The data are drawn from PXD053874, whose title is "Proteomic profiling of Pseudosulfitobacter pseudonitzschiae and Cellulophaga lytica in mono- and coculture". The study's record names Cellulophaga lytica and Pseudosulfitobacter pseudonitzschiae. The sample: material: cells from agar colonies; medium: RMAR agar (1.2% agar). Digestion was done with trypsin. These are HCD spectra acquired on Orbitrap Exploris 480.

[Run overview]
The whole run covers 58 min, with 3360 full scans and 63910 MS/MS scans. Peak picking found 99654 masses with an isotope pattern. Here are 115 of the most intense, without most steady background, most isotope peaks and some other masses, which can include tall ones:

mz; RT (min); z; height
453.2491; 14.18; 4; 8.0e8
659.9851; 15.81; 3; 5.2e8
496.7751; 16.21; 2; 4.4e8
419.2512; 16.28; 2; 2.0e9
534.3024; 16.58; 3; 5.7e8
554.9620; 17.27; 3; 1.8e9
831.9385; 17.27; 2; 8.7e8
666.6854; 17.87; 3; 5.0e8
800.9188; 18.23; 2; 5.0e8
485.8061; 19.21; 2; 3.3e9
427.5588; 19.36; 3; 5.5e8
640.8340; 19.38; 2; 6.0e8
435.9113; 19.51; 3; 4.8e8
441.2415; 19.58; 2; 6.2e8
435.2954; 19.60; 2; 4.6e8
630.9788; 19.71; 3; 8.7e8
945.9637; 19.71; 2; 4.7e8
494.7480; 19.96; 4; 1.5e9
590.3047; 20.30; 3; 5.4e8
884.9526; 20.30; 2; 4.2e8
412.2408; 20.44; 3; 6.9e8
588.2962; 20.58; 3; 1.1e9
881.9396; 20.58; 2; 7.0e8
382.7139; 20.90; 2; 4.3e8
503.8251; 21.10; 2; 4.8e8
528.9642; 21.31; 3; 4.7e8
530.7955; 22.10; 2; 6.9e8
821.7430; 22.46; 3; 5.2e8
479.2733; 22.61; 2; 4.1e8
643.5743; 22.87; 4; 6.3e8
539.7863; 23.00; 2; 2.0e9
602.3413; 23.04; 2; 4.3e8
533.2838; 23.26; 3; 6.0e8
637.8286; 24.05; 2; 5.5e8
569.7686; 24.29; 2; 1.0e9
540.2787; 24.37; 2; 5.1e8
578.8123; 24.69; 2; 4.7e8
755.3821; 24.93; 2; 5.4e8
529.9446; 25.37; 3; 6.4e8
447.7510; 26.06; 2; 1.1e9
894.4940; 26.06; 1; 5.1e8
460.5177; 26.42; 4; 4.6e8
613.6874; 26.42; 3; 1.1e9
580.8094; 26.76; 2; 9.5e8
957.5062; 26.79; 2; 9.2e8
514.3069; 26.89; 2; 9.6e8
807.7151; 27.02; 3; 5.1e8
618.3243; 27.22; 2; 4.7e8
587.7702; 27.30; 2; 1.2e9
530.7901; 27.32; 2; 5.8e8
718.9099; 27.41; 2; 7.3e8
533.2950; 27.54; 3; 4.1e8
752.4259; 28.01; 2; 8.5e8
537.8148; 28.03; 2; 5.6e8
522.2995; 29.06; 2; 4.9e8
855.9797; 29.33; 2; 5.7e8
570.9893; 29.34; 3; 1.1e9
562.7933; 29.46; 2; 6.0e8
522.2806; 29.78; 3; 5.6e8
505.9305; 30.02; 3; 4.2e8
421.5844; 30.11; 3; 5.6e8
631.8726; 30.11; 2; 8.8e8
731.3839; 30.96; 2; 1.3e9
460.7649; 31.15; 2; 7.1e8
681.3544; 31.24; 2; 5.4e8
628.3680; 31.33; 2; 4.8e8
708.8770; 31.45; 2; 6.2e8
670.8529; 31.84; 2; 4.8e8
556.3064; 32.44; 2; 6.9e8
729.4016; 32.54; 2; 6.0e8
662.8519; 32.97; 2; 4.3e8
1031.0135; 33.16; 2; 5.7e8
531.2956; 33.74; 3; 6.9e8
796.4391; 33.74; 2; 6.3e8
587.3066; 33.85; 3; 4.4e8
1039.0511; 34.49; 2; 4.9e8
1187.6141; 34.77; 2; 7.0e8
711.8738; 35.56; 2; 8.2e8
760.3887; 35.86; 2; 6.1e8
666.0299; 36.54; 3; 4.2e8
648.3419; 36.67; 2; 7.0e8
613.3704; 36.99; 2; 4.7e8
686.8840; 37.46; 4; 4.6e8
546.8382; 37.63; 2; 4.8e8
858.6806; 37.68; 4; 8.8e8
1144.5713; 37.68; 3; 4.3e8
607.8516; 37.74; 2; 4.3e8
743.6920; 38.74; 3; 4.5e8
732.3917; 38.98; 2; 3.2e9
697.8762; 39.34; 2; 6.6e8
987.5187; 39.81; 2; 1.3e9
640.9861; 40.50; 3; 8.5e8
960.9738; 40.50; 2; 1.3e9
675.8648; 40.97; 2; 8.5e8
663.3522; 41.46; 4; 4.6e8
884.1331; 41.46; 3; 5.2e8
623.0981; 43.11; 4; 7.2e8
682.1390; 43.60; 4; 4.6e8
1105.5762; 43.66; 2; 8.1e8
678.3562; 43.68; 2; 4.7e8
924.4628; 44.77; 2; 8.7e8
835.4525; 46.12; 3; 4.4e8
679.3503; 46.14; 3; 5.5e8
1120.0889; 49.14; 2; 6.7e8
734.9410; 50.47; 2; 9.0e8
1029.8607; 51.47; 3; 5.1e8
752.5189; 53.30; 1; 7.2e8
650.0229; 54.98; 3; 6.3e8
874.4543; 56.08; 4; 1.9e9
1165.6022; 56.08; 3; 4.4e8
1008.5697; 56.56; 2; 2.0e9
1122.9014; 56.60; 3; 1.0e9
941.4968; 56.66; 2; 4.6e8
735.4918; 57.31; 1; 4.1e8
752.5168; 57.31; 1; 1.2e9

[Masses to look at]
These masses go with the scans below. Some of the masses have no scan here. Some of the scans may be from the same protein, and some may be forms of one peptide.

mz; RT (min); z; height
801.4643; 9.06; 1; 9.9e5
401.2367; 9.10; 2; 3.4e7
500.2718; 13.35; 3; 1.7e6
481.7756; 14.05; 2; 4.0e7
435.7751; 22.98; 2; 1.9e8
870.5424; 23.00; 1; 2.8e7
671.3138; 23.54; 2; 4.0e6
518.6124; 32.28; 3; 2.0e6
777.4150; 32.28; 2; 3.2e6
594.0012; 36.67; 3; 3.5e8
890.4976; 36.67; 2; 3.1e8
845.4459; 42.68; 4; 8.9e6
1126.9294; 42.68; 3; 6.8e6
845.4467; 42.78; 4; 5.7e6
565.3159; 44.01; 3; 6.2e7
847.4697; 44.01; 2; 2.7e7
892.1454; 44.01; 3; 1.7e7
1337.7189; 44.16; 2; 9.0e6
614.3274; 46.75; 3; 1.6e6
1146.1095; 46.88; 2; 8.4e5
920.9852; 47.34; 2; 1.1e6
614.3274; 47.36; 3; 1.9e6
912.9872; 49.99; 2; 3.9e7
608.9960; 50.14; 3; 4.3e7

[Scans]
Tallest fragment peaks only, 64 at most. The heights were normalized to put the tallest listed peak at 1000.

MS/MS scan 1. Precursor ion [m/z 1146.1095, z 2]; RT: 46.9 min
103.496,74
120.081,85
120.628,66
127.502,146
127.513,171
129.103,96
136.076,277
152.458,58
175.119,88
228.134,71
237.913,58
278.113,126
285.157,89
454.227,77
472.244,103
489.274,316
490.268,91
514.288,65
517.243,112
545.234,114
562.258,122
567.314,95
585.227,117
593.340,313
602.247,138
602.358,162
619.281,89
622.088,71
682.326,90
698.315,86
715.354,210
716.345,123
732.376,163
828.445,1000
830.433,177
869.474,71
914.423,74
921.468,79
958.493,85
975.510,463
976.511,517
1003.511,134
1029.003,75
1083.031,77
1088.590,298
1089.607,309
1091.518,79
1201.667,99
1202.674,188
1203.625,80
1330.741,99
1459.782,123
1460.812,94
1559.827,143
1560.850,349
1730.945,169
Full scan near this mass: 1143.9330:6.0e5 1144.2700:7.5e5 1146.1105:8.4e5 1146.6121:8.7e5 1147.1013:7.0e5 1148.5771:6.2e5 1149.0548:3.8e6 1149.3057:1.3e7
ID: GNYNLGITEQIIFPEINIDK
Reliability: highly likely, 90%
Source protein: Large ribosomal subunit protein uL5 (rplE, F0RF04)
Ions assigned:
120.081 Imm-F
129.103 y1-H2O
136.076 Imm-Y
228.134 internal-NL
278.113 internal-NY
454.227 internal-PEIN
472.244 y4-NH3
489.274 y4
545.234 b5-NH3
562.258 b5
567.314 internal-PEINI
602.247 b6-NH3
602.358 y5
619.281 b6
715.354 b7-NH3
732.376 b7
828.445 y7
958.493 y8-NH3
975.510 y8
976.511 y8+i
1088.590 y9
1201.667 y10
1559.827 y13

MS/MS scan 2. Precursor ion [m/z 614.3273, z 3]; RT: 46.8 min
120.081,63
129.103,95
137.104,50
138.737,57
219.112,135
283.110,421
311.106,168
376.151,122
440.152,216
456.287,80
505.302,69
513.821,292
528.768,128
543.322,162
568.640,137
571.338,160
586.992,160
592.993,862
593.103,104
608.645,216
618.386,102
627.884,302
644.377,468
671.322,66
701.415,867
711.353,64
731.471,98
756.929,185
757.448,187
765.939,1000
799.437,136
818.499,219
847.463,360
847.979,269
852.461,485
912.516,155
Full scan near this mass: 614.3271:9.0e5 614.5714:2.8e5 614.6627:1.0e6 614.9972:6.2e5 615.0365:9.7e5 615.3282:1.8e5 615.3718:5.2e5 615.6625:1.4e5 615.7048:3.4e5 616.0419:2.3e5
ID: M[Oxidation]YEFLDRLITSALPR
Reliability: almost certain, 99%
Source protein: Large ribosomal subunit protein uL5 (rplE, F0RF04)
Ions assigned:
120.081 Imm-F
283.110 a2
311.106 b2
376.151 b3-CH4SO
440.152 b3
456.287 y4
505.302 y9-NH3(2+)
513.821 y9(2+)
543.322 y5
571.338 y10(2+)
592.993 prec-CH4SO(3+)
608.645 prec-NH3(3+)
627.884 y11(2+)
644.377 y6
701.415 y12(2+)
756.929 y13-H2O(2+)
757.448 y7
765.939 y13(2+)
847.463 y14(2+)
Apparently also in the isolation window: IKVESAGNLLSLISGITK [z=3] - y6 618.386, y7 731.471, y8 818.499, b9 912.516

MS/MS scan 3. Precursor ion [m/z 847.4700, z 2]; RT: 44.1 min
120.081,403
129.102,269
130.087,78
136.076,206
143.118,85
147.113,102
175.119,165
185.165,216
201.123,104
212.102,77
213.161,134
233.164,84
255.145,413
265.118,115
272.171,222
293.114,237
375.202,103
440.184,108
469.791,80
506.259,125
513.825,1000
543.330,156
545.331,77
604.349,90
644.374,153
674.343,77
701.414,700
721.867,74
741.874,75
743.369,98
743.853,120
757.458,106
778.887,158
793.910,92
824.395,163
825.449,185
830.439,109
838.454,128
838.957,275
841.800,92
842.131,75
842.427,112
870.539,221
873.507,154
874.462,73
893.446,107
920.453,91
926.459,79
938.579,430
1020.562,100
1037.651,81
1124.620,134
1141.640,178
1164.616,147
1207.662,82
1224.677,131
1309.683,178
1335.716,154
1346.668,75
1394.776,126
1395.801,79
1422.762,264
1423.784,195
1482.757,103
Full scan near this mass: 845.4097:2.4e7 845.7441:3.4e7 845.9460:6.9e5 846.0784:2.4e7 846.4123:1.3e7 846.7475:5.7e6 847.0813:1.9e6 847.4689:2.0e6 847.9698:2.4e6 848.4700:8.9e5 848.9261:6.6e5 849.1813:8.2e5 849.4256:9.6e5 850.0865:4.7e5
Compared with scan 2, this peptide measures about 147.03 Da lighter. The peaks in common include that scan's y5, y6, y7, y9(2+) and y12(2+). Shifted by that mass: that scan's b3 to 293.114 (b2 here).
ID: YEFLDRLITSALPR
Reliability: almost certain, 99%
Source protein: Large ribosomal subunit protein uL5 (rplE, F0RF04)
Ions assigned:
120.081 Imm-F
136.076 Imm-Y
175.119 y1
255.145 y2-NH3
265.118 a2
272.171 y2
293.114 b2
440.184 b3
513.825 y9(2+)
543.330 y5
644.374 y6
701.414 y12(2+)
757.458 y7
824.395 b6
838.454 prec-H2O(2+)
838.957 prec-NH3(2+)
870.539 y8
920.453 b7-NH3
1309.683 b11
1394.776 a12
1422.762 b12

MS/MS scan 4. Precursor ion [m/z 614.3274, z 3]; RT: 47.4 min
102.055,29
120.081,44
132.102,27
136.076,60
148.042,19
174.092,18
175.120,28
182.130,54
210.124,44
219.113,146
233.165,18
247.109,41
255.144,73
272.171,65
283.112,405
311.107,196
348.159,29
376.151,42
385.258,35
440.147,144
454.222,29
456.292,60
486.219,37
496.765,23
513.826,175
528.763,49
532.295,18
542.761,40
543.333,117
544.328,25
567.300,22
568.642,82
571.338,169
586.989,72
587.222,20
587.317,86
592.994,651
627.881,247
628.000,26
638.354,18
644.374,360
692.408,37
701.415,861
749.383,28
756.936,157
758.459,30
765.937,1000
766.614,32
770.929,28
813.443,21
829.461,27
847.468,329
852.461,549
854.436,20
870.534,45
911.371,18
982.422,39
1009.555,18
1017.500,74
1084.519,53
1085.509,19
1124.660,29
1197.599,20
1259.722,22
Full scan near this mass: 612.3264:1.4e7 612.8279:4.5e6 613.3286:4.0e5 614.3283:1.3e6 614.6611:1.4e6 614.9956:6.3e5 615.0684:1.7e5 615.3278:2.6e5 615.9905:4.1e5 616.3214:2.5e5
Same precursor as scan 2. Recurring here: scan 2's y4, y6, y9(2+), y10(2+), y11(2+), y12(2+), y13(2+) and y14(2+).
ID: M[Oxidation]YEFLDRLITSALPR
Reliability: almost certain, 99%
Source protein: Large ribosomal subunit protein uL5 (rplE, F0RF04)
Ions assigned:
102.055 Imm-E
120.081 Imm-F
136.076 Imm-Y
175.120 y1
247.109 b2-CH4SO
255.144 y2-NH3
272.171 y2
283.112 a2
311.107 b2
376.151 b3-CH4SO
385.258 y3
440.147 b3
456.292 y4
486.219 b7(2+)
513.826 y9(2+)
542.761 b8(2+)
571.338 y10(2+)
587.222 b4
592.994 prec-CH4SO(3+)
627.881 y11(2+)
644.374 y6
692.408 y12-H2O(2+)
701.415 y12(2+)
756.936 y13-H2O(2+)
765.937 y13(2+)
847.468 y14(2+)
870.534 y8
1084.519 b8
1197.599 b9

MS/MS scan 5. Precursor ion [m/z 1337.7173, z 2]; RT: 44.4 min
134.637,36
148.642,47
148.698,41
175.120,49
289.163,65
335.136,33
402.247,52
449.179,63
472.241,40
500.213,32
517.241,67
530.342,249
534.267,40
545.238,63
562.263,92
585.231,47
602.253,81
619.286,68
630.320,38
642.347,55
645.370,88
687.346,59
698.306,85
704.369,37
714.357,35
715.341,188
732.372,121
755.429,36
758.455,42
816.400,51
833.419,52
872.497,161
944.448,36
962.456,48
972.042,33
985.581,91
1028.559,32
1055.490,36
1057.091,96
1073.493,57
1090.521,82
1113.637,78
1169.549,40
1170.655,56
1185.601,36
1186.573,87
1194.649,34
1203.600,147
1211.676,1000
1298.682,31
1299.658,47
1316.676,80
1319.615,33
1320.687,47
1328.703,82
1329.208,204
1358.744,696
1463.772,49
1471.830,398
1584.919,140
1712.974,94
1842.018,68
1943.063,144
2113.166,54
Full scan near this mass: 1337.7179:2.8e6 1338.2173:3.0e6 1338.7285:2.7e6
Compared with scan 1, the neutral mass is about 383.22 Da heavier. Recurring here: scan 1's b5, b6 and b7. Shifted by that mass: that scan's y4 to 872.497 (y7 here), y5 to 985.581 (y8 here), y7 to 1211.676 (y10 here), y8 to 1358.744 (y11 here), y9 to 1471.830 (y12 here).
ID: GNYNLGITEQIIFPEINIDKINR
Reliability: almost certain, 99%
Source protein: Large ribosomal subunit protein uL5 (rplE, F0RF04)
Ions assigned:
175.120 y1
289.163 y2
335.136 b3
402.247 y3
449.179 b4
472.241 internal-ITEQ
530.342 y4
534.267 a5
545.238 b5-NH3
562.263 b5
602.253 b6-NH3
619.286 b6
645.370 y5
714.357 b7-H2O
715.341 b7-NH3
732.372 b7
758.455 y6
833.419 b8
872.497 y7
944.448 b9-H2O
962.456 b9
972.042 y16(2+)
985.581 y8
1057.091 y18(2+)
1073.493 b10-NH3
1090.521 b10
1113.637 y19(2+)
1170.655 y20(2+)
1185.601 b11-H2O
1186.573 b11-NH3
1194.649 y10-NH3
1203.600 b11
1211.676 y10
1298.682 b12-H2O
1299.658 b12-NH3
1316.676 b12
1328.703 prec-H2O(2+)
1329.208 prec-NH3(2+)
1358.744 y11
1471.830 y12
1584.919 y13
1712.974 y14
1842.018 y15
1943.063 y16
2113.166 y18

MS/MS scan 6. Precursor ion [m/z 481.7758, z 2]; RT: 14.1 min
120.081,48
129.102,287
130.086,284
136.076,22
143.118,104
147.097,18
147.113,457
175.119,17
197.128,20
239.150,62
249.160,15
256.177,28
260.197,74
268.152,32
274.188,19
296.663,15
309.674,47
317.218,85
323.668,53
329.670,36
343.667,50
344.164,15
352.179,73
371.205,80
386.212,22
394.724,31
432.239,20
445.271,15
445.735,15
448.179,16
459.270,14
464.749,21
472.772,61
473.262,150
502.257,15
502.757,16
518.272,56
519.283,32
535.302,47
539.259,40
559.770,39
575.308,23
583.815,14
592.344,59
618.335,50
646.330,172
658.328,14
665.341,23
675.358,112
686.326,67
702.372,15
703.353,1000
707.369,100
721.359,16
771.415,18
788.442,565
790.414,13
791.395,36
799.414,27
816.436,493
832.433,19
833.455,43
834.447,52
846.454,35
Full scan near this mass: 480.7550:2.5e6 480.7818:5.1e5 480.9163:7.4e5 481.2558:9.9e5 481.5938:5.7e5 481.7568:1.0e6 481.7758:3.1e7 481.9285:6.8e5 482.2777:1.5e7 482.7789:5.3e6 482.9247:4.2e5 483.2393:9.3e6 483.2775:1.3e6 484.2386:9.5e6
ID: VRDFQGIK
Reliability: almost certain, 99%
Source protein: Large ribosomal subunit protein uL5 (rplE, F0RF04)
Ions assigned:
120.081 Imm-F
129.102 y1-H2O
130.086 y1-NH3
147.113 y1
239.150 b2-NH3
256.177 b2
260.197 y2
317.218 y3
323.668 b5(2+)
343.667 b6-NH3(2+)
352.179 b6(2+)
371.205 b3
432.239 y7(2+)
445.271 y4
448.179 internal-DFQG
472.772 prec-H2O(2+)
473.262 prec-NH3(2+)
518.272 b4
592.344 y5
618.335 a5
646.330 b5
675.358 a6
686.326 b6-NH3
703.353 b6
707.369 y6
788.442 a7
799.414 b7-NH3
816.436 b7
846.454 y7-NH3

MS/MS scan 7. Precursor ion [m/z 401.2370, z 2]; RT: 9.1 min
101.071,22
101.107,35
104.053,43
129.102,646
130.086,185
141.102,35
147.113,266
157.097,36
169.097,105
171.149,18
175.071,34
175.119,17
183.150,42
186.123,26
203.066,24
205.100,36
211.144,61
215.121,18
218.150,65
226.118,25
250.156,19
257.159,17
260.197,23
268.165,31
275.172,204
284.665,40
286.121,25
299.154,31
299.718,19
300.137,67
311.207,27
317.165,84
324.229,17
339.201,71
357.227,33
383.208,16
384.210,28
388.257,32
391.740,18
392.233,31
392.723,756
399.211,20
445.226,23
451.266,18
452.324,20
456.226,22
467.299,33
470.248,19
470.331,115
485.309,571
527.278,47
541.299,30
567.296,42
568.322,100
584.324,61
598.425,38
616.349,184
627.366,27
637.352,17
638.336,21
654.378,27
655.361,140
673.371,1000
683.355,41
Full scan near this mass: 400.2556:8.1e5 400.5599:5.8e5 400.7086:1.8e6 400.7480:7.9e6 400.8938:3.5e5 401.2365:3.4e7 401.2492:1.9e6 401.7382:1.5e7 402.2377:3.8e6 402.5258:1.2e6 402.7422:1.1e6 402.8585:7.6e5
ID: KGMPIGAK
Reliability: almost certain, 99%
Source protein: Large ribosomal subunit protein uL5 (rplE, F0RF04)
Ions assigned:
101.107 a1
104.053 Imm-M
129.102 y1-H2O
130.086 y1-NH3
147.113 y1
169.097 b2-NH3
183.150 internal-PI-CO
186.123 b2
211.144 internal-PI
218.150 y2
257.159 y3-H2O
268.165 internal-PIG
275.172 y3
286.121 internal-GMP
299.154 b3-H2O
300.137 b3-NH3
317.165 b3
339.201 internal-PIGA
388.257 y4
392.233 prec-H2O(2+)
392.723 prec-NH3(2+)
485.309 y5
567.296 b6-NH3
584.324 b6
616.349 y6
627.366 a7
637.352 b7-H2O
638.336 b7-NH3
655.361 b7
673.371 y7
Apparently also in the isolation window: SDKPLLK [z=2] - b2 203.066, y2 260.197, y4 470.331, b5 541.299, y5 598.425, b6 654.378

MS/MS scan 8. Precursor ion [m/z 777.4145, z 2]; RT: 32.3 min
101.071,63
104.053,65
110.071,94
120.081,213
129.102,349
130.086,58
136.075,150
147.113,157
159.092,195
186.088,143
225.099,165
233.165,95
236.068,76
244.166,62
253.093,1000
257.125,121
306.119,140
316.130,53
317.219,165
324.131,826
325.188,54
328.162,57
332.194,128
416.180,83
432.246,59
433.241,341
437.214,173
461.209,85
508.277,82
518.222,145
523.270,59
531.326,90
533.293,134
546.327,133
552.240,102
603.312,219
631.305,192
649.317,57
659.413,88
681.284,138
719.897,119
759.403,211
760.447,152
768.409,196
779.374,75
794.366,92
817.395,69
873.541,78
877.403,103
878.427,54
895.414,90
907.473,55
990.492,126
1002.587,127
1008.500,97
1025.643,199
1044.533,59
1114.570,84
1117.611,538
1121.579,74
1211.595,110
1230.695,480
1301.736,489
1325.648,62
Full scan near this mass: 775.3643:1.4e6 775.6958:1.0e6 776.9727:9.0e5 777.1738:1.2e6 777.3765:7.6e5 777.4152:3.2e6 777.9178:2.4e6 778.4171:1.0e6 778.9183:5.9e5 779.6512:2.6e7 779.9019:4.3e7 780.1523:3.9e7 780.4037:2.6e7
ID: DHAIDELTLITGQK
Reliability: almost certain, 99%
Source protein: Large ribosomal subunit protein uL5 (rplE, F0RF04)
Ions assigned:
101.071 Imm-Q
110.071 Imm-H
129.102 y1-H2O
130.086 y1-NH3
147.113 y1
186.088 internal-GQ
225.099 a2
253.093 b2
306.119 b3-H2O
324.131 b3
332.194 y3
433.241 y4
437.214 b4
546.327 y5
552.240 b5
659.413 y6
681.284 b6
719.897 y13(2+)
760.447 y7
768.409 prec-H2O(2+)
794.366 b7
873.541 y8
877.403 b8-H2O
895.414 b8
990.492 b9-H2O
1002.587 y9
1008.500 b9
1117.611 y10
1121.579 b10
1230.695 y11
1301.736 y12

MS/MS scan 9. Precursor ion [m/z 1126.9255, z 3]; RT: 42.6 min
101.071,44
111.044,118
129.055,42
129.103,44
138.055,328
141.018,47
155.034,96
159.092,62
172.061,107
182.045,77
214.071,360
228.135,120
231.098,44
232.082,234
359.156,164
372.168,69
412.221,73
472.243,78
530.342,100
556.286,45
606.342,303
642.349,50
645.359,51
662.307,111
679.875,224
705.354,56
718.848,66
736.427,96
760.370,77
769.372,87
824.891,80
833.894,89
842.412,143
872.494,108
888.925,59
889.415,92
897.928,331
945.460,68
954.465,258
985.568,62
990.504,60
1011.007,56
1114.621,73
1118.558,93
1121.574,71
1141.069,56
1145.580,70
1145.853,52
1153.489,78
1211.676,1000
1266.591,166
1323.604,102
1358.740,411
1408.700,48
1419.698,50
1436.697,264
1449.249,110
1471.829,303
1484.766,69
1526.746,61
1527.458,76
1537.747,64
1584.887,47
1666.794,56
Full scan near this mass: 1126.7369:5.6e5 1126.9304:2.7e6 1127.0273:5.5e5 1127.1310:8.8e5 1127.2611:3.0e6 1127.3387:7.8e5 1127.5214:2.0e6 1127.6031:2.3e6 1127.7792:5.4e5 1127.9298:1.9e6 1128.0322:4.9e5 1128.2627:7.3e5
Relative to scan 5, this peptide measures about 704.33 Da heavier. The peaks in common include scan 5's y4, y5, y7, y8, y10, y11 and y12. Shifted by that mass: scan 5's b4 to 1153.489 (b11 here), b5 to 1266.591 (b12 here), b6 to 1323.604 (b13 here), b7 to 1436.697 (b14 here), b8 to 1537.747 (b15 here).
ID: ATGFDGRGNYNLGITEQIIFPEINIDKINR
Reliability: almost certain, 99%
Source protein: Large ribosomal subunit protein uL5 (rplE, F0RF04)
Ions assigned:
101.071 Imm-Q
228.135 internal-NL
231.098 internal-TE
359.156 internal-TEQ
472.243 internal-ITEQ
530.342 y4
606.342 y10(2+)
645.359 y5
662.307 b13(2+)
679.875 y11(2+)
718.848 b14(2+)
736.427 y12(2+)
760.370 b15-H2O(2+)
769.372 b15(2+)
824.891 b16-H2O(2+)
833.894 b16(2+)
872.494 y7
888.925 b17-H2O(2+)
889.415 b17-NH3(2+)
897.928 b17(2+)
945.460 b18-H2O(2+)
954.465 b18(2+)
985.568 y8
1011.007 b19(2+)
1114.621 y9
1153.489 b11
1211.676 y10
1266.591 b12
1323.604 b13
1358.740 y11
1408.700 a14
1436.697 b14
1471.829 y12
1537.747 b15
1666.794 b16

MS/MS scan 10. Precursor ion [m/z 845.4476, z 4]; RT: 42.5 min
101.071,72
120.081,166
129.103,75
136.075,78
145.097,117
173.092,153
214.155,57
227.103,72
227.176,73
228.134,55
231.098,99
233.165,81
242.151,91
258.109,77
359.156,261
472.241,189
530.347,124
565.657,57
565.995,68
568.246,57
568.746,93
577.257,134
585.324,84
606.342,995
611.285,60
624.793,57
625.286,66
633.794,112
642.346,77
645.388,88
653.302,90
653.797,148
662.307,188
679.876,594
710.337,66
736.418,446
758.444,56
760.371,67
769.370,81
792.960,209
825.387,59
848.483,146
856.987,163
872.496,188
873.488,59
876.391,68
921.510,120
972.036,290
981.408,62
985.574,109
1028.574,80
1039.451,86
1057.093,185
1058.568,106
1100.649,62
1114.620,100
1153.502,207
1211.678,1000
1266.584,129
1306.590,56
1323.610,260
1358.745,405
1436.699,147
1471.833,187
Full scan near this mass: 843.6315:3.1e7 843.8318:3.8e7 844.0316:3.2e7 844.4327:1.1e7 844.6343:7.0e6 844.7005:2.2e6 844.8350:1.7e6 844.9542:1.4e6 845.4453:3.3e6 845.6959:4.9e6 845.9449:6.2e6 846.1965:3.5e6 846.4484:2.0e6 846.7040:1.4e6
Same neutral mass as scan 9, at another charge and at about the same time. Shared peaks include scan 9's y8, y9, y10, y10(2+), y11, y11(2+), y12 and y12(2+).
ID: ATGFDGRGNYNLGITEQIIFPEINIDKINR
Reliability: almost certain, 99%
Source protein: Large ribosomal subunit protein uL5 (rplE, F0RF04)
Ions assigned:
101.071 Imm-Q
120.081 Imm-F
136.075 Imm-Y
145.097 a2
173.092 b2
214.155 internal-QI-CO
227.103 internal-PE
227.176 internal-II
228.134 internal-NL
231.098 internal-TE
242.151 internal-QI
258.109 internal-EQ
359.156 internal-TEQ
472.241 internal-ITEQ
530.347 y4
568.246 b11-H2O(2+)
568.746 b11-NH3(2+)
577.257 b11(2+)
606.342 y10(2+)
624.793 b12-H2O(2+)
625.286 b12-NH3(2+)
633.794 b12(2+)
653.302 b13-H2O(2+)
653.797 b13-NH3(2+)
662.307 b13(2+)
679.876 y11(2+)
710.337 b14-NH3(2+)
736.418 y12(2+)
758.444 y6
760.371 b15-H2O(2+)
769.370 b15(2+)
792.960 y13(2+)
825.387 b16-NH3(2+)
848.483 y14-NH3(2+)
856.987 y14(2+)
872.496 y7
876.391 b9
921.510 y15(2+)
972.036 y16(2+)
985.574 y8
1028.574 y17(2+)
1039.451 b10
1057.093 y18(2+)
1114.620 y9
1153.502 b11
1211.678 y10
1266.584 b12
1306.590 b13-NH3
1323.610 b13
1358.745 y11
1436.699 b14
1471.833 y12

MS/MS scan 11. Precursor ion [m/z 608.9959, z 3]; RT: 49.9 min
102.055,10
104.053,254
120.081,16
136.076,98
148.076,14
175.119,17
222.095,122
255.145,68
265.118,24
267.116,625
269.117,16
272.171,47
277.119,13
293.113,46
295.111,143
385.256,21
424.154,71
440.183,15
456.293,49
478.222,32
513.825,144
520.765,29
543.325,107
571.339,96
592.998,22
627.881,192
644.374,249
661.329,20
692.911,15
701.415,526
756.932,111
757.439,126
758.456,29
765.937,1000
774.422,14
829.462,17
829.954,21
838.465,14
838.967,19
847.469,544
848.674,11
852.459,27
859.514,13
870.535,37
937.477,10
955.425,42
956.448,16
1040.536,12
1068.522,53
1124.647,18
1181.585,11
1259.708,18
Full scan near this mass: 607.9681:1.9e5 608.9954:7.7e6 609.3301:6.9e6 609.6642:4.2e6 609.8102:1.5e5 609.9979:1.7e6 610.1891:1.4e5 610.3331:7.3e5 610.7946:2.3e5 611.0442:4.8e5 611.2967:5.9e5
Against scan 2, the neutral mass is about 15.99 Da lighter. Shared peaks include scan 2's y5, y6, y9(2+), y10(2+), y11(2+), y12(2+), y13(2+) and y14(2+). Moved by the same mass: that scan's b2 to 295.111, b3 to 424.154.
ID: MYEFLDRLITSALPR
Reliability: almost certain, 99%
Source protein: Large ribosomal subunit protein uL5 (rplE, F0RF04)
Ions assigned:
102.055 Imm-E
104.053 Imm-M
120.081 Imm-F
136.076 Imm-Y
175.119 y1
255.145 y2-NH3
265.118 internal-YE-CO
267.116 a2
272.171 y2
277.119 internal-EF
293.113 internal-YE
295.111 b2
385.256 y3
424.154 b3
440.183 internal-YEF
456.293 y4
478.222 b7(2+)
513.825 y9(2+)
543.325 y5
571.339 y10(2+)
627.881 y11(2+)
644.374 y6
701.415 y12(2+)
756.932 y13-H2O(2+)
757.439 y13-H2O(2+)+i
765.937 y13(2+)
838.465 y14-H2O(2+)
838.967 y14-H2O(2+)+i
847.469 y14(2+)
870.535 y8
1068.522 b8
1124.647 y10-NH3

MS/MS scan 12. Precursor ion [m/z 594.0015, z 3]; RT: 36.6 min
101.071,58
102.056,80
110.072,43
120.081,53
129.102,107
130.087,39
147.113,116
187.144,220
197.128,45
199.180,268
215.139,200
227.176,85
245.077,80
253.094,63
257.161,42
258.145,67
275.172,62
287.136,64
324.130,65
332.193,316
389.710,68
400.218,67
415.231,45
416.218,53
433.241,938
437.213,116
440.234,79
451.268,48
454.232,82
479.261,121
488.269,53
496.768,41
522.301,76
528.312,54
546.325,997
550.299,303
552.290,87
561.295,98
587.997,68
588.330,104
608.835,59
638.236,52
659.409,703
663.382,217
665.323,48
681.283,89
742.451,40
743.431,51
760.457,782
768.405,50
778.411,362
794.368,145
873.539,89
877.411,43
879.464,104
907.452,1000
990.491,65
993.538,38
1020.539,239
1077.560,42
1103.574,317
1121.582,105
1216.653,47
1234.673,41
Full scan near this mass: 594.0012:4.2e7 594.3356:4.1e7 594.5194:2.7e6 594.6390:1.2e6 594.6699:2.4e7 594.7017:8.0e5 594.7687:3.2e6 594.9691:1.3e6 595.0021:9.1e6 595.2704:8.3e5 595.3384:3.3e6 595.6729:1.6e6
Compared with scan 8, the neutral mass is about 226.17 Da heavier. Recurring here: scan 8's y1, y3, y4, y5, y6, y7 and y8. Moved by the same mass: scan 8's b2 to 479.261 (b4 here), b3 to 550.299 (b5 here), b4 to 663.382 (b6 here), b5 to 778.411 (b7 here), b6 to 907.452 (b8 here).
ID: LIDHAIDELTLITGQK
Reliability: almost certain, 99%
Source protein: Large ribosomal subunit protein uL5 (rplE, F0RF04)
Ions assigned:
101.071 Imm-Q
102.056 Imm-E
110.072 Imm-H
129.102 y1-H2O
130.087 y1-NH3
147.113 y1
187.144 internal-LT-CO
197.128 internal-LT-H2O
199.180 a2
215.139 internal-LT
227.176 b2
245.077 internal-DE
253.094 internal-DH
257.161 y2-H2O
258.145 y2-NH3
275.172 y2
287.136 internal-TGQ
324.130 internal-DHA
332.193 y3
389.710 b7(2+)
400.218 internal-ITGQ
415.231 y4-H2O
416.218 y4-NH3
433.241 y4
437.213 internal-IDHA
451.268 a4
454.232 b8(2+)
479.261 b4
522.301 a5
528.312 y5-H2O
546.325 y5
550.299 b5
552.290 b10-H2O(2+)
561.295 b10(2+)
587.997 prec-H2O(3+)
588.330 prec-NH3(3+)
608.835 b11-H2O(2+)
659.409 y6
663.382 b6
742.451 y7-H2O
743.431 y7-NH3
760.457 y7
768.405 y14-H2O(2+)
778.411 b7
873.539 y8
907.452 b8
1020.539 b9
1103.574 b10-H2O
1121.582 b10
1216.653 b11-H2O
1234.673 b11

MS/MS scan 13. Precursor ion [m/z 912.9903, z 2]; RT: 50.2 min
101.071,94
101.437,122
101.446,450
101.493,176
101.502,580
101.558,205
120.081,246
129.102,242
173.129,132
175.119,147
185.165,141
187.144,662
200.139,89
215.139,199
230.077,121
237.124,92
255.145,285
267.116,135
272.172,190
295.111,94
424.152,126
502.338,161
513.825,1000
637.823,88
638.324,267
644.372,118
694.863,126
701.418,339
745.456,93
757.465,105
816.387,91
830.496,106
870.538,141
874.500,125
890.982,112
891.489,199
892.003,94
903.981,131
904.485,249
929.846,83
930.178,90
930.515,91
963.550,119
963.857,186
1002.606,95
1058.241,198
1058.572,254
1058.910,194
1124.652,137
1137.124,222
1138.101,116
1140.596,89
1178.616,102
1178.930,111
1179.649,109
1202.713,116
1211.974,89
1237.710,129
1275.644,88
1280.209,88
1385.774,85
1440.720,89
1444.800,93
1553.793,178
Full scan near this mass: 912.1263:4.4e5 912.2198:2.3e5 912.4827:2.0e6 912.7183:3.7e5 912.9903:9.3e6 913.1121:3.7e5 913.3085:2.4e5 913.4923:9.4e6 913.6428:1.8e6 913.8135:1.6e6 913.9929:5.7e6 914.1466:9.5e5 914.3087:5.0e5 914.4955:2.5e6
Same neutral mass as scan 11, at another charge and at about the same time. The peaks in common include that scan's b2, b3, y1, y2, y6, y8, y9(2+) and y12(2+).
ID: MYEFLDRLITSALPR
Reliability: almost certain, 99%
Source protein: Large ribosomal subunit protein uL5 (rplE, F0RF04)
Ions assigned:
120.081 Imm-F
175.119 y1
255.145 y2-NH3
267.116 a2
272.172 y2
295.111 b2
424.152 b3
513.825 y9(2+)
644.372 y6
701.418 y12(2+)
757.465 y7
870.538 y8
903.981 prec-H2O(2+)
904.485 prec-NH3(2+)
1124.652 y10-NH3
1237.710 y11-NH3
1440.720 b12
1553.793 b13

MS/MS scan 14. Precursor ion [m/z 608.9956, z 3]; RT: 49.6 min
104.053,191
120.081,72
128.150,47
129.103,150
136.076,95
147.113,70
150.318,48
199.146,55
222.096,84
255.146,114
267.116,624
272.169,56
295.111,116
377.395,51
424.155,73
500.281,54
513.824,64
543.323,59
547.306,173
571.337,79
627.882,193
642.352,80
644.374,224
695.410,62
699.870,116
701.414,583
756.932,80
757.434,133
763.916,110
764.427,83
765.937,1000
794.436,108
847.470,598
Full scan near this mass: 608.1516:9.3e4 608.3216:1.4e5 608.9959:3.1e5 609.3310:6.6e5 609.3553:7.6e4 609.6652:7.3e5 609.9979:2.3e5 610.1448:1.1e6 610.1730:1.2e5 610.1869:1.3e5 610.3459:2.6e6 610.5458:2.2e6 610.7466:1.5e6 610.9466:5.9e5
Same precursor as scan 11 and at about the same time. The peaks in common include scan 11's y5, y6, y9(2+), y10(2+), y11(2+), y12(2+), y13(2+) and y14(2+).
ID: MYEFLDRLITSALPR
Reliability: almost certain, 99%
Source protein: Large ribosomal subunit protein uL5 (rplE, F0RF04)
Ions assigned:
104.053 Imm-M
120.081 Imm-F
136.076 Imm-Y
255.146 y2-NH3
267.116 a2
272.169 y2
295.111 b2
424.155 b3
513.824 y9(2+)
543.323 y5
571.337 y10(2+)
627.882 y11(2+)
644.374 y6
701.414 y12(2+)
756.932 y13-H2O(2+)
757.434 y13-NH3(2+)
765.937 y13(2+)
847.470 y14(2+)

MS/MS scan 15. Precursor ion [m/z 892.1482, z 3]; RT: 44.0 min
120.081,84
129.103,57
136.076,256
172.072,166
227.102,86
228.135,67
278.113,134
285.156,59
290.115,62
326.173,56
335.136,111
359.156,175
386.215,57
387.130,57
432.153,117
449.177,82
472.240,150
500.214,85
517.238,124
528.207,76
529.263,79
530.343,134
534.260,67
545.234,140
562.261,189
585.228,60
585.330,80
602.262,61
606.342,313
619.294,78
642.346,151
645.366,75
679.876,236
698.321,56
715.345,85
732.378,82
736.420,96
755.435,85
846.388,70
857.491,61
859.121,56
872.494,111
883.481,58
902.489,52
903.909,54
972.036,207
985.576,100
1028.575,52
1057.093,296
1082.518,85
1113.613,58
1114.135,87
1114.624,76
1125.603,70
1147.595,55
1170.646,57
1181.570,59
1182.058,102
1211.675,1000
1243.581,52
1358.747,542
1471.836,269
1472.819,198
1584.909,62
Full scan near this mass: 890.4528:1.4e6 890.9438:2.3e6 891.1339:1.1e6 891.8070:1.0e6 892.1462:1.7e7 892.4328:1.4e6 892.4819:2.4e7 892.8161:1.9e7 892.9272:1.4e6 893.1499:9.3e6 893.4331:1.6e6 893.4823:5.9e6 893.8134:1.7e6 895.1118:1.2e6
Same neutral mass as scan 5, at another charge and at about the same time. Recurring here: scan 5's y10, y11, y12, y13, y16(2+), y18(2+), y19(2+) and y20(2+).
ID: GNYNLGITEQIIFPEINIDKINR
Reliability: almost certain, 99%
Source protein: Large ribosomal subunit protein uL5 (rplE, F0RF04)
Ions assigned:
120.081 Imm-F
136.076 Imm-Y
172.072 b2
227.102 internal-PE
228.135 internal-NL
278.113 internal-NY
285.156 internal-NLG
335.136 b3
359.156 internal-TEQ
432.153 b4-NH3
449.177 b4
472.240 internal-ITEQ
530.343 y4
545.234 b5-NH3
562.261 b5
602.262 b6-NH3
606.342 y10(2+)
619.294 b6
645.366 y5
679.876 y11(2+)
715.345 b7-NH3
732.378 b7
736.420 y12(2+)
872.494 y7
972.036 y16(2+)
985.576 y8
1028.575 y17(2+)
1057.093 y18(2+)
1113.613 y19(2+)
1114.624 y9
1170.646 y20(2+)
1211.675 y10
1358.747 y11
1471.836 y12
1584.909 y13

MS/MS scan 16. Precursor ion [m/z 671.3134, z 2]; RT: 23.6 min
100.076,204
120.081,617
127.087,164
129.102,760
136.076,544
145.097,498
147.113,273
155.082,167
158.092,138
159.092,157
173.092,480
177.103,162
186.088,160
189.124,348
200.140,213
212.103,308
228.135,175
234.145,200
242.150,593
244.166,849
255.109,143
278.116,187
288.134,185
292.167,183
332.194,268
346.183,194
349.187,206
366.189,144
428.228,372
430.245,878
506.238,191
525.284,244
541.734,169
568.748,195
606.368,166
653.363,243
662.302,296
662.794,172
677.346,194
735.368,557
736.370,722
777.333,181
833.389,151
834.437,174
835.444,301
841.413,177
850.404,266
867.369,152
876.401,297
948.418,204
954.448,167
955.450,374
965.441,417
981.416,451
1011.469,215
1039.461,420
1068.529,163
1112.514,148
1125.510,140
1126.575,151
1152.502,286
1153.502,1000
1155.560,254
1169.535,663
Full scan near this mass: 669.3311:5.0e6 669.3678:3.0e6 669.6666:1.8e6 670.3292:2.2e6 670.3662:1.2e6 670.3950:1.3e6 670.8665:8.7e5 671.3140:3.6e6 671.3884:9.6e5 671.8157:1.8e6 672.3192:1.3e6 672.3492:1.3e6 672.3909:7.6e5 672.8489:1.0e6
Compared with scan 10, the neutral mass is about 2037.15 Da lighter. Recurring here: that scan's b2, b9, b10 and b11.
ID: ATGFDGRGNYNLG
Reliability: almost certain, 99%
Source protein: Large ribosomal subunit protein uL5 (rplE, F0RF04)
Ions assigned:
120.081 Imm-F
136.076 Imm-Y
145.097 a2
155.082 b2-H2O
173.092 b2
189.124 y2
212.103 b3-H2O
662.302 prec-H2O(2+)
662.794 prec-NH3(2+)
833.389 y8-NH3
876.401 b9
948.418 y9-NH3
965.441 y9
1011.469 a10
1039.461 b10
1112.514 y10
1125.510 a11
1152.502 y11-NH3
1153.502 b11
1169.535 y11

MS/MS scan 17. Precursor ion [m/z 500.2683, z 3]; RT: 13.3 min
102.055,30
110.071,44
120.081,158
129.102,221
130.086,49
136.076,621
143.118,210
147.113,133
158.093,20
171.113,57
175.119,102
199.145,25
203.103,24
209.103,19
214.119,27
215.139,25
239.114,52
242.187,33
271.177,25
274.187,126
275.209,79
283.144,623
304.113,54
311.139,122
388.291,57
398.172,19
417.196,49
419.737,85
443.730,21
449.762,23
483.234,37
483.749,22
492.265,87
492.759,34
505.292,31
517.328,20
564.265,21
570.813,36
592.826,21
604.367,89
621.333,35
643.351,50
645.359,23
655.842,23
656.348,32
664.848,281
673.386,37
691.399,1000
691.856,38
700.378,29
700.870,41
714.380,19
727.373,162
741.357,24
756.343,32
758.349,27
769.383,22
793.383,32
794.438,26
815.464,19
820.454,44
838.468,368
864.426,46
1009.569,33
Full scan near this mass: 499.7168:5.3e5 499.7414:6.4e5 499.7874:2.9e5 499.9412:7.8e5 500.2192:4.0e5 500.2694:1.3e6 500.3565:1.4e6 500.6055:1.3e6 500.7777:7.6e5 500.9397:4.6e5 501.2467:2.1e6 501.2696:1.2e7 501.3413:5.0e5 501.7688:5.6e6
ID: AVSTMSKKDVASFK
Reliability: almost certain, 99%
Source protein: Large ribosomal subunit protein uL5 (rplE, F0RF04)
Ions assigned:
120.081 Imm-F
129.102 y1-H2O
130.086 y1-NH3
143.118 a2
147.113 y1
171.113 b2
505.292 y9(2+)
570.813 y10(2+)
621.333 y11(2+)
655.842 y12-H2O(2+)
656.348 y12-H2O(2+)+i
664.848 y12(2+)
714.380 y13(2+)
794.438 y7
1009.569 y9

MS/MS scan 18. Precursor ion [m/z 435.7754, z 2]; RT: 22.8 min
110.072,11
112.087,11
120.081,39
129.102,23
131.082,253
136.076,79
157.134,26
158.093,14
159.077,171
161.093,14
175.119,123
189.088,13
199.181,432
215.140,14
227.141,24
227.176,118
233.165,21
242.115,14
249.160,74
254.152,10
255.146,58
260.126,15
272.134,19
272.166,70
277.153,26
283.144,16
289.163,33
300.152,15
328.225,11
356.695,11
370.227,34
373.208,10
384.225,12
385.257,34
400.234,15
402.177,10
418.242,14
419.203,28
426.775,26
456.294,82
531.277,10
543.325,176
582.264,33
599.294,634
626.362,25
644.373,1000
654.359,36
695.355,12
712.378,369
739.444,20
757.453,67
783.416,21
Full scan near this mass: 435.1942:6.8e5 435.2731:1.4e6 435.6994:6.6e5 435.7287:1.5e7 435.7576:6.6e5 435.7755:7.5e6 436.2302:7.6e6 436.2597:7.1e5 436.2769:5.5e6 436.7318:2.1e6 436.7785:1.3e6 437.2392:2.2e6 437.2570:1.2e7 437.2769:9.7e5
Relative to scan 3, the neutral mass is about 823.39 Da lighter. Recurring here: that scan's y1, y5, y6 and y7.
ID: LITSALPR
Reliability: almost certain, 99%
Source protein: Large ribosomal subunit protein uL5 (rplE, F0RF04)
Ions assigned:
112.087 Imm-R-NH3
131.082 internal-SA-CO
158.093 y1-NH3
159.077 internal-SA
161.093 internal-TS-CO
175.119 y1
189.088 internal-TS
199.181 a2
215.140 internal-IT
227.176 b2
242.115 internal-TSA-H2O
255.146 y2-NH3
260.126 internal-TSA
272.166 y5(2+)
328.225 b3
370.227 y7-H2O(2+)
373.208 internal-ITSA
385.257 y3
456.294 y4
543.325 y5
626.362 y6-H2O
644.373 y6
739.444 y7-H2O
757.453 y7

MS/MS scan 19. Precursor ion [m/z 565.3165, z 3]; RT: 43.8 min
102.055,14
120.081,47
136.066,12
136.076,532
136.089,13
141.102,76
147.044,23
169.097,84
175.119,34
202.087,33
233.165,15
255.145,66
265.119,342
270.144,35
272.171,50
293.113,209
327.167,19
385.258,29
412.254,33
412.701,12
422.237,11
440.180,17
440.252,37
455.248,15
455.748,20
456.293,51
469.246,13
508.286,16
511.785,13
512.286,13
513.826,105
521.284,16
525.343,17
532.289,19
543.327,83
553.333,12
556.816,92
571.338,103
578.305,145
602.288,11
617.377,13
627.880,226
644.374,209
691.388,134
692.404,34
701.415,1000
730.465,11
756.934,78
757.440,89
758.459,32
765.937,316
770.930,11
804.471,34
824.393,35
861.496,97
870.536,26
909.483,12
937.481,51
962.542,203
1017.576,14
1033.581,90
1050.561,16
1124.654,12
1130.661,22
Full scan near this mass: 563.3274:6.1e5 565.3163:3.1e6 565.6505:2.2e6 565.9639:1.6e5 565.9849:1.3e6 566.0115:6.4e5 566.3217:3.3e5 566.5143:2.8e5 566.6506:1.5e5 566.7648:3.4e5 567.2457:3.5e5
The same neutral mass as scan 3, at another charge and at about the same time. The peaks in common include scan 3's b6, y1, y2, y5, y6, y8, y9(2+) and y12(2+).
ID: YEFLDRLITSALPR
Reliability: almost certain, 99%
Source protein: Large ribosomal subunit protein uL5 (rplE, F0RF04)
Ions assigned:
102.055 Imm-E
120.081 Imm-F
136.076 Imm-Y
175.119 y1
255.145 y2-NH3
265.119 a2
272.171 y2
293.113 b2
385.258 y3
412.701 b6(2+)
440.180 b3
456.293 y4
469.246 b7(2+)
513.826 y9(2+)
532.289 internal-FLDR
543.327 y5
571.338 y10(2+)
627.880 y11(2+)
644.374 y6
692.404 y12-H2O(2+)
701.415 y12(2+)
756.934 y13-H2O(2+)
757.440 y13-H2O(2+)+i
765.937 y13(2+)
824.393 b6
870.536 y8
909.483 a7
937.481 b7
1050.561 b8
1124.654 y10-NH3

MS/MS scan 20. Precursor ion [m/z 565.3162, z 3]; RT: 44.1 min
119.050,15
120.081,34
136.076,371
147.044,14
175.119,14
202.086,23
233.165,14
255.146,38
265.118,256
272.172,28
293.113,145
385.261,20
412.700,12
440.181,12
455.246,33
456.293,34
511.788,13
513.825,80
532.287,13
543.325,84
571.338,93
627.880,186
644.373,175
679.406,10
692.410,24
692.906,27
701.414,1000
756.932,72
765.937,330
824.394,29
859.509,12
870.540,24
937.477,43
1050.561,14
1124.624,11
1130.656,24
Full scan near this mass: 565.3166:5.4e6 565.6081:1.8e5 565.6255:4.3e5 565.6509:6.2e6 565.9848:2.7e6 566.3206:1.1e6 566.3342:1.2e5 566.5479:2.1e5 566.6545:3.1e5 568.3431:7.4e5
Same precursor as scan 19 and at about the same time. Recurring here: that scan's y5, y6, y8, y9(2+), y10(2+), y11(2+), y12(2+) and y13(2+).
ID: YEFLDRLITSALPR
Reliability: almost certain, 99%
Source protein: Large ribosomal subunit protein uL5 (rplE, F0RF04)
Ions assigned:
120.081 Imm-F
136.076 Imm-Y
175.119 y1
255.146 y2-NH3
265.118 a2
272.172 y2
293.113 b2
412.700 b6(2+)
440.181 b3
456.293 y4
513.825 y9(2+)
532.287 internal-FLDR
543.325 y5
571.338 y10(2+)
627.880 y11(2+)
644.373 y6
692.410 y12-H2O(2+)
692.906 y12-NH3(2+)
701.414 y12(2+)
756.932 y13-H2O(2+)
765.937 y13(2+)
824.394 b6
870.540 y8
937.477 b7
1050.561 b8

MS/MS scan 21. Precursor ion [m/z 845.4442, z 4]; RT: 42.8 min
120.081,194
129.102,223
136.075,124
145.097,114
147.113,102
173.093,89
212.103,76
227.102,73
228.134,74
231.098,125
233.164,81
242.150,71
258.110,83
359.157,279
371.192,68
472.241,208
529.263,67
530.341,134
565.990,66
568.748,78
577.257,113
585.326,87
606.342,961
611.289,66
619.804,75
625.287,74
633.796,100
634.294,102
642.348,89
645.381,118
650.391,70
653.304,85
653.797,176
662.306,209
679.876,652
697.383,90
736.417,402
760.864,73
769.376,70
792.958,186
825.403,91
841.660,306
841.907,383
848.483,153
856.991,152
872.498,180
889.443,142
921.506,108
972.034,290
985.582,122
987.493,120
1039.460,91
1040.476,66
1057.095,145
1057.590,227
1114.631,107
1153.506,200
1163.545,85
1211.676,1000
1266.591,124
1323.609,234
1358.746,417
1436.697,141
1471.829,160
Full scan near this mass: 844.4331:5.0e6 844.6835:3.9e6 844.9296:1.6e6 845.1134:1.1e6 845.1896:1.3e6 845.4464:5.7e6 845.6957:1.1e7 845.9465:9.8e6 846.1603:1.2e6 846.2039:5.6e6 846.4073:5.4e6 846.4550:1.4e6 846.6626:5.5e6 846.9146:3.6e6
Same neutral mass as scan 9, at another charge and at about the same time. Shared peaks include that scan's y8, y9, y10, y10(2+), y11, y11(2+), y12 and y12(2+).
ID: ATGFDGRGNYNLGITEQIIFPEINIDKINR
Reliability: almost certain, 99%
Source protein: Large ribosomal subunit protein uL5 (rplE, F0RF04)
Ions assigned:
120.081 Imm-F
136.075 Imm-Y
145.097 a2
173.093 b2
212.103 b3-H2O
227.102 internal-PE
228.134 internal-NL
231.098 internal-TE
242.150 internal-QI
258.110 internal-EQ
359.157 internal-TEQ
371.192 internal-EQI
472.241 internal-ITEQ
530.341 y4
568.748 b11-NH3(2+)
577.257 b11(2+)
606.342 y10(2+)
625.287 b12-NH3(2+)
633.796 b12(2+)
634.294 b12(2+)+i
653.304 b13-H2O(2+)
653.797 b13-NH3(2+)
662.306 b13(2+)
679.876 y11(2+)
736.417 y12(2+)
760.864 b15-NH3(2+)
769.376 b15(2+)
792.958 y13(2+)
848.483 y14-NH3(2+)
856.991 y14(2+)
872.498 y7
921.506 y15(2+)
972.034 y16(2+)
985.582 y8
1039.460 b10
1057.095 y18(2+)
1057.590 y18(2+)+i
1114.631 y9
1153.506 b11
1211.676 y10
1266.591 b12
1323.609 b13
1358.746 y11
1436.697 b14
1471.829 y12

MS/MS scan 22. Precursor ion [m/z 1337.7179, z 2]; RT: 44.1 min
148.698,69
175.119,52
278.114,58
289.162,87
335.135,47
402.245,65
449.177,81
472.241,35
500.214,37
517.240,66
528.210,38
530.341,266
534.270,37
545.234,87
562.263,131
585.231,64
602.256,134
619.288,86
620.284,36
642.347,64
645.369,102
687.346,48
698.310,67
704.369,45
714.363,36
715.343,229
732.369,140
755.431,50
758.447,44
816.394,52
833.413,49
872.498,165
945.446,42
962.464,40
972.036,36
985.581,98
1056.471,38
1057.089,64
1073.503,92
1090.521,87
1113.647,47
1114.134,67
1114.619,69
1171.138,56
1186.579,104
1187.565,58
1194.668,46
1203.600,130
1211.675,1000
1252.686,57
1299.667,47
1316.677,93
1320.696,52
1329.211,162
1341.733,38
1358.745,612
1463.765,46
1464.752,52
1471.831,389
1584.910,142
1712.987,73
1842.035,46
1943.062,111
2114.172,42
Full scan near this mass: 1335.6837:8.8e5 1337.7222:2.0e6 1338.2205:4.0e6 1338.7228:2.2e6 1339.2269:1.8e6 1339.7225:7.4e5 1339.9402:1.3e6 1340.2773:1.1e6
The same precursor as scan 5 and at about the same time. Recurring here: scan 5's y12, y13, y14, y15, y16, y16(2+), y18(2+) and y19(2+).
ID: GNYNLGITEQIIFPEINIDKINR
Reliability: almost certain, 99%
Source protein: Large ribosomal subunit protein uL5 (rplE, F0RF04)
Ions assigned:
175.119 y1
278.114 internal-NY
289.162 y2
335.135 b3
402.245 y3
449.177 b4
472.241 internal-ITEQ
530.341 y4
534.270 a5
545.234 b5-NH3
562.263 b5
602.256 b6-NH3
619.288 b6
645.369 y5
704.369 a7
714.363 b7-H2O
715.343 b7-NH3
732.369 b7
758.447 y6
816.394 b8-NH3
833.413 b8
872.498 y7
945.446 b9-NH3
962.464 b9
972.036 y16(2+)
985.581 y8
1057.089 y18(2+)
1073.503 b10-NH3
1090.521 b10
1113.647 y19(2+)
1114.619 y9
1186.579 b11-NH3
1194.668 y10-NH3
1203.600 b11
1211.675 y10
1299.667 b12-NH3
1316.677 b12
1329.211 prec-NH3(2+)
1341.733 y11-NH3
1358.745 y11
1463.765 b13
1471.831 y12
1584.910 y13
1712.987 y14
1842.035 y15
1943.062 y16

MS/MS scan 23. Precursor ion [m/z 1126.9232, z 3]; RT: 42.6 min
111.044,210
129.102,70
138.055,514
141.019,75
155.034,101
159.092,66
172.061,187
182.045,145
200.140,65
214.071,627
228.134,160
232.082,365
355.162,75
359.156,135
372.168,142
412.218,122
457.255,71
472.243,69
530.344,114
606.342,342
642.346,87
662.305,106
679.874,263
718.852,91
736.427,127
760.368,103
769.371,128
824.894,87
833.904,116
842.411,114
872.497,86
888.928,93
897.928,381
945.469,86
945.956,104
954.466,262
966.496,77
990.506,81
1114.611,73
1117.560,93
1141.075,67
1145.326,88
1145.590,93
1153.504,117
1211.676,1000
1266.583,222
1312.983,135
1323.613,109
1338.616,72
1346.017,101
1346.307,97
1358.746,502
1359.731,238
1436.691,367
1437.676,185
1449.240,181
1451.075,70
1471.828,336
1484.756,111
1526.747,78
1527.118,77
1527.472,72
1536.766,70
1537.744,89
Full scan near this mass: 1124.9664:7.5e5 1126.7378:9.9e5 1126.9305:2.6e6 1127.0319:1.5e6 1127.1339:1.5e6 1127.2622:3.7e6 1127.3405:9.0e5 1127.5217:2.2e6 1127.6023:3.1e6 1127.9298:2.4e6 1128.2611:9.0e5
The same neutral mass as scan 21, in a different charge state and at about the same time. The peaks in common include scan 21's y7, y9, y10, y10(2+), y11, y11(2+), y12 and y12(2+).
ID: ATGFDGRGNYNLGITEQIIFPEINIDKINR
Reliability: highly likely, 90%
Source protein: Large ribosomal subunit protein uL5 (rplE, F0RF04)
Ions assigned:
200.140 internal-NL-CO
228.134 internal-NL
359.156 internal-TEQ
472.243 internal-ITEQ
530.344 y4
606.342 y10(2+)
662.305 b13(2+)
679.874 y11(2+)
718.852 b14(2+)
736.427 y12(2+)
760.368 b15-H2O(2+)
769.371 b15(2+)
824.894 b16-H2O(2+)
833.904 b16(2+)
872.497 y7
888.928 b17-H2O(2+)
897.928 b17(2+)
945.469 b18-H2O(2+)
945.956 b18-NH3(2+)
954.466 b18(2+)
1114.611 y9
1153.504 b11
1211.676 y10
1266.583 b12
1323.613 b13
1358.746 y11
1436.691 b14
1471.828 y12
1537.744 b15

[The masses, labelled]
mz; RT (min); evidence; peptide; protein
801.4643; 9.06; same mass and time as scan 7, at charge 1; KGMPIGAK; rplE
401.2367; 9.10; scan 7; KGMPIGAK; rplE
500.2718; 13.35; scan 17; AVSTMSKKDVASFK; rplE
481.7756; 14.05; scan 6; VRDFQGIK; rplE
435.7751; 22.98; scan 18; LITSALPR; rplE
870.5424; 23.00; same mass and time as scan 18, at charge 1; LITSALPR; rplE
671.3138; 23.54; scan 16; ATGFDGRGNYNLG; rplE
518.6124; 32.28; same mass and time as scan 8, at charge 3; DHAIDELTLITGQK; rplE
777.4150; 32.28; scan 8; DHAIDELTLITGQK; rplE
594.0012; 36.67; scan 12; LIDHAIDELTLITGQK; rplE
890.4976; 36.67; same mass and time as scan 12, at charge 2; LIDHAIDELTLITGQK; rplE
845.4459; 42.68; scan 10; ATGFDGRGNYNLGITEQIIFPEINIDKINR; rplE
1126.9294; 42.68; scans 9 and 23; ATGFDGRGNYNLGITEQIIFPEINIDKINR; rplE
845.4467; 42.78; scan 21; ATGFDGRGNYNLGITEQIIFPEINIDKINR; rplE
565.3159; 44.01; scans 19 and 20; YEFLDRLITSALPR; rplE
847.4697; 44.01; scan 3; YEFLDRLITSALPR; rplE
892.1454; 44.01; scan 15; GNYNLGITEQIIFPEINIDKINR; rplE
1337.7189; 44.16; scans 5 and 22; GNYNLGITEQIIFPEINIDKINR; rplE
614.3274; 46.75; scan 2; M[Oxidation]YEFLDRLITSALPR; rplE
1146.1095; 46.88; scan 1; GNYNLGITEQIIFPEINIDK; rplE
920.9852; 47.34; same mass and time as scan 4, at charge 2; M[Oxidation]YEFLDRLITSALPR; rplE
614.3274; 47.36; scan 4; M[Oxidation]YEFLDRLITSALPR; rplE
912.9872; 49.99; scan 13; MYEFLDRLITSALPR; rplE
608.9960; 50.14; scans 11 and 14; MYEFLDRLITSALPR; rplE

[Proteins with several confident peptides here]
- Scans 1, 2, 3, 4, 5, 6, 7, 8, 9, 10, 11, 12, 13, 14, 15, 16, 17, 18, 19, 20, 21, 22 and 23: 12 peptides of Large ribosomal subunit protein uL5 (rplE, F0RF04). These scans cover residues 52-81, 84-91 and 99-151 of its 183 residues.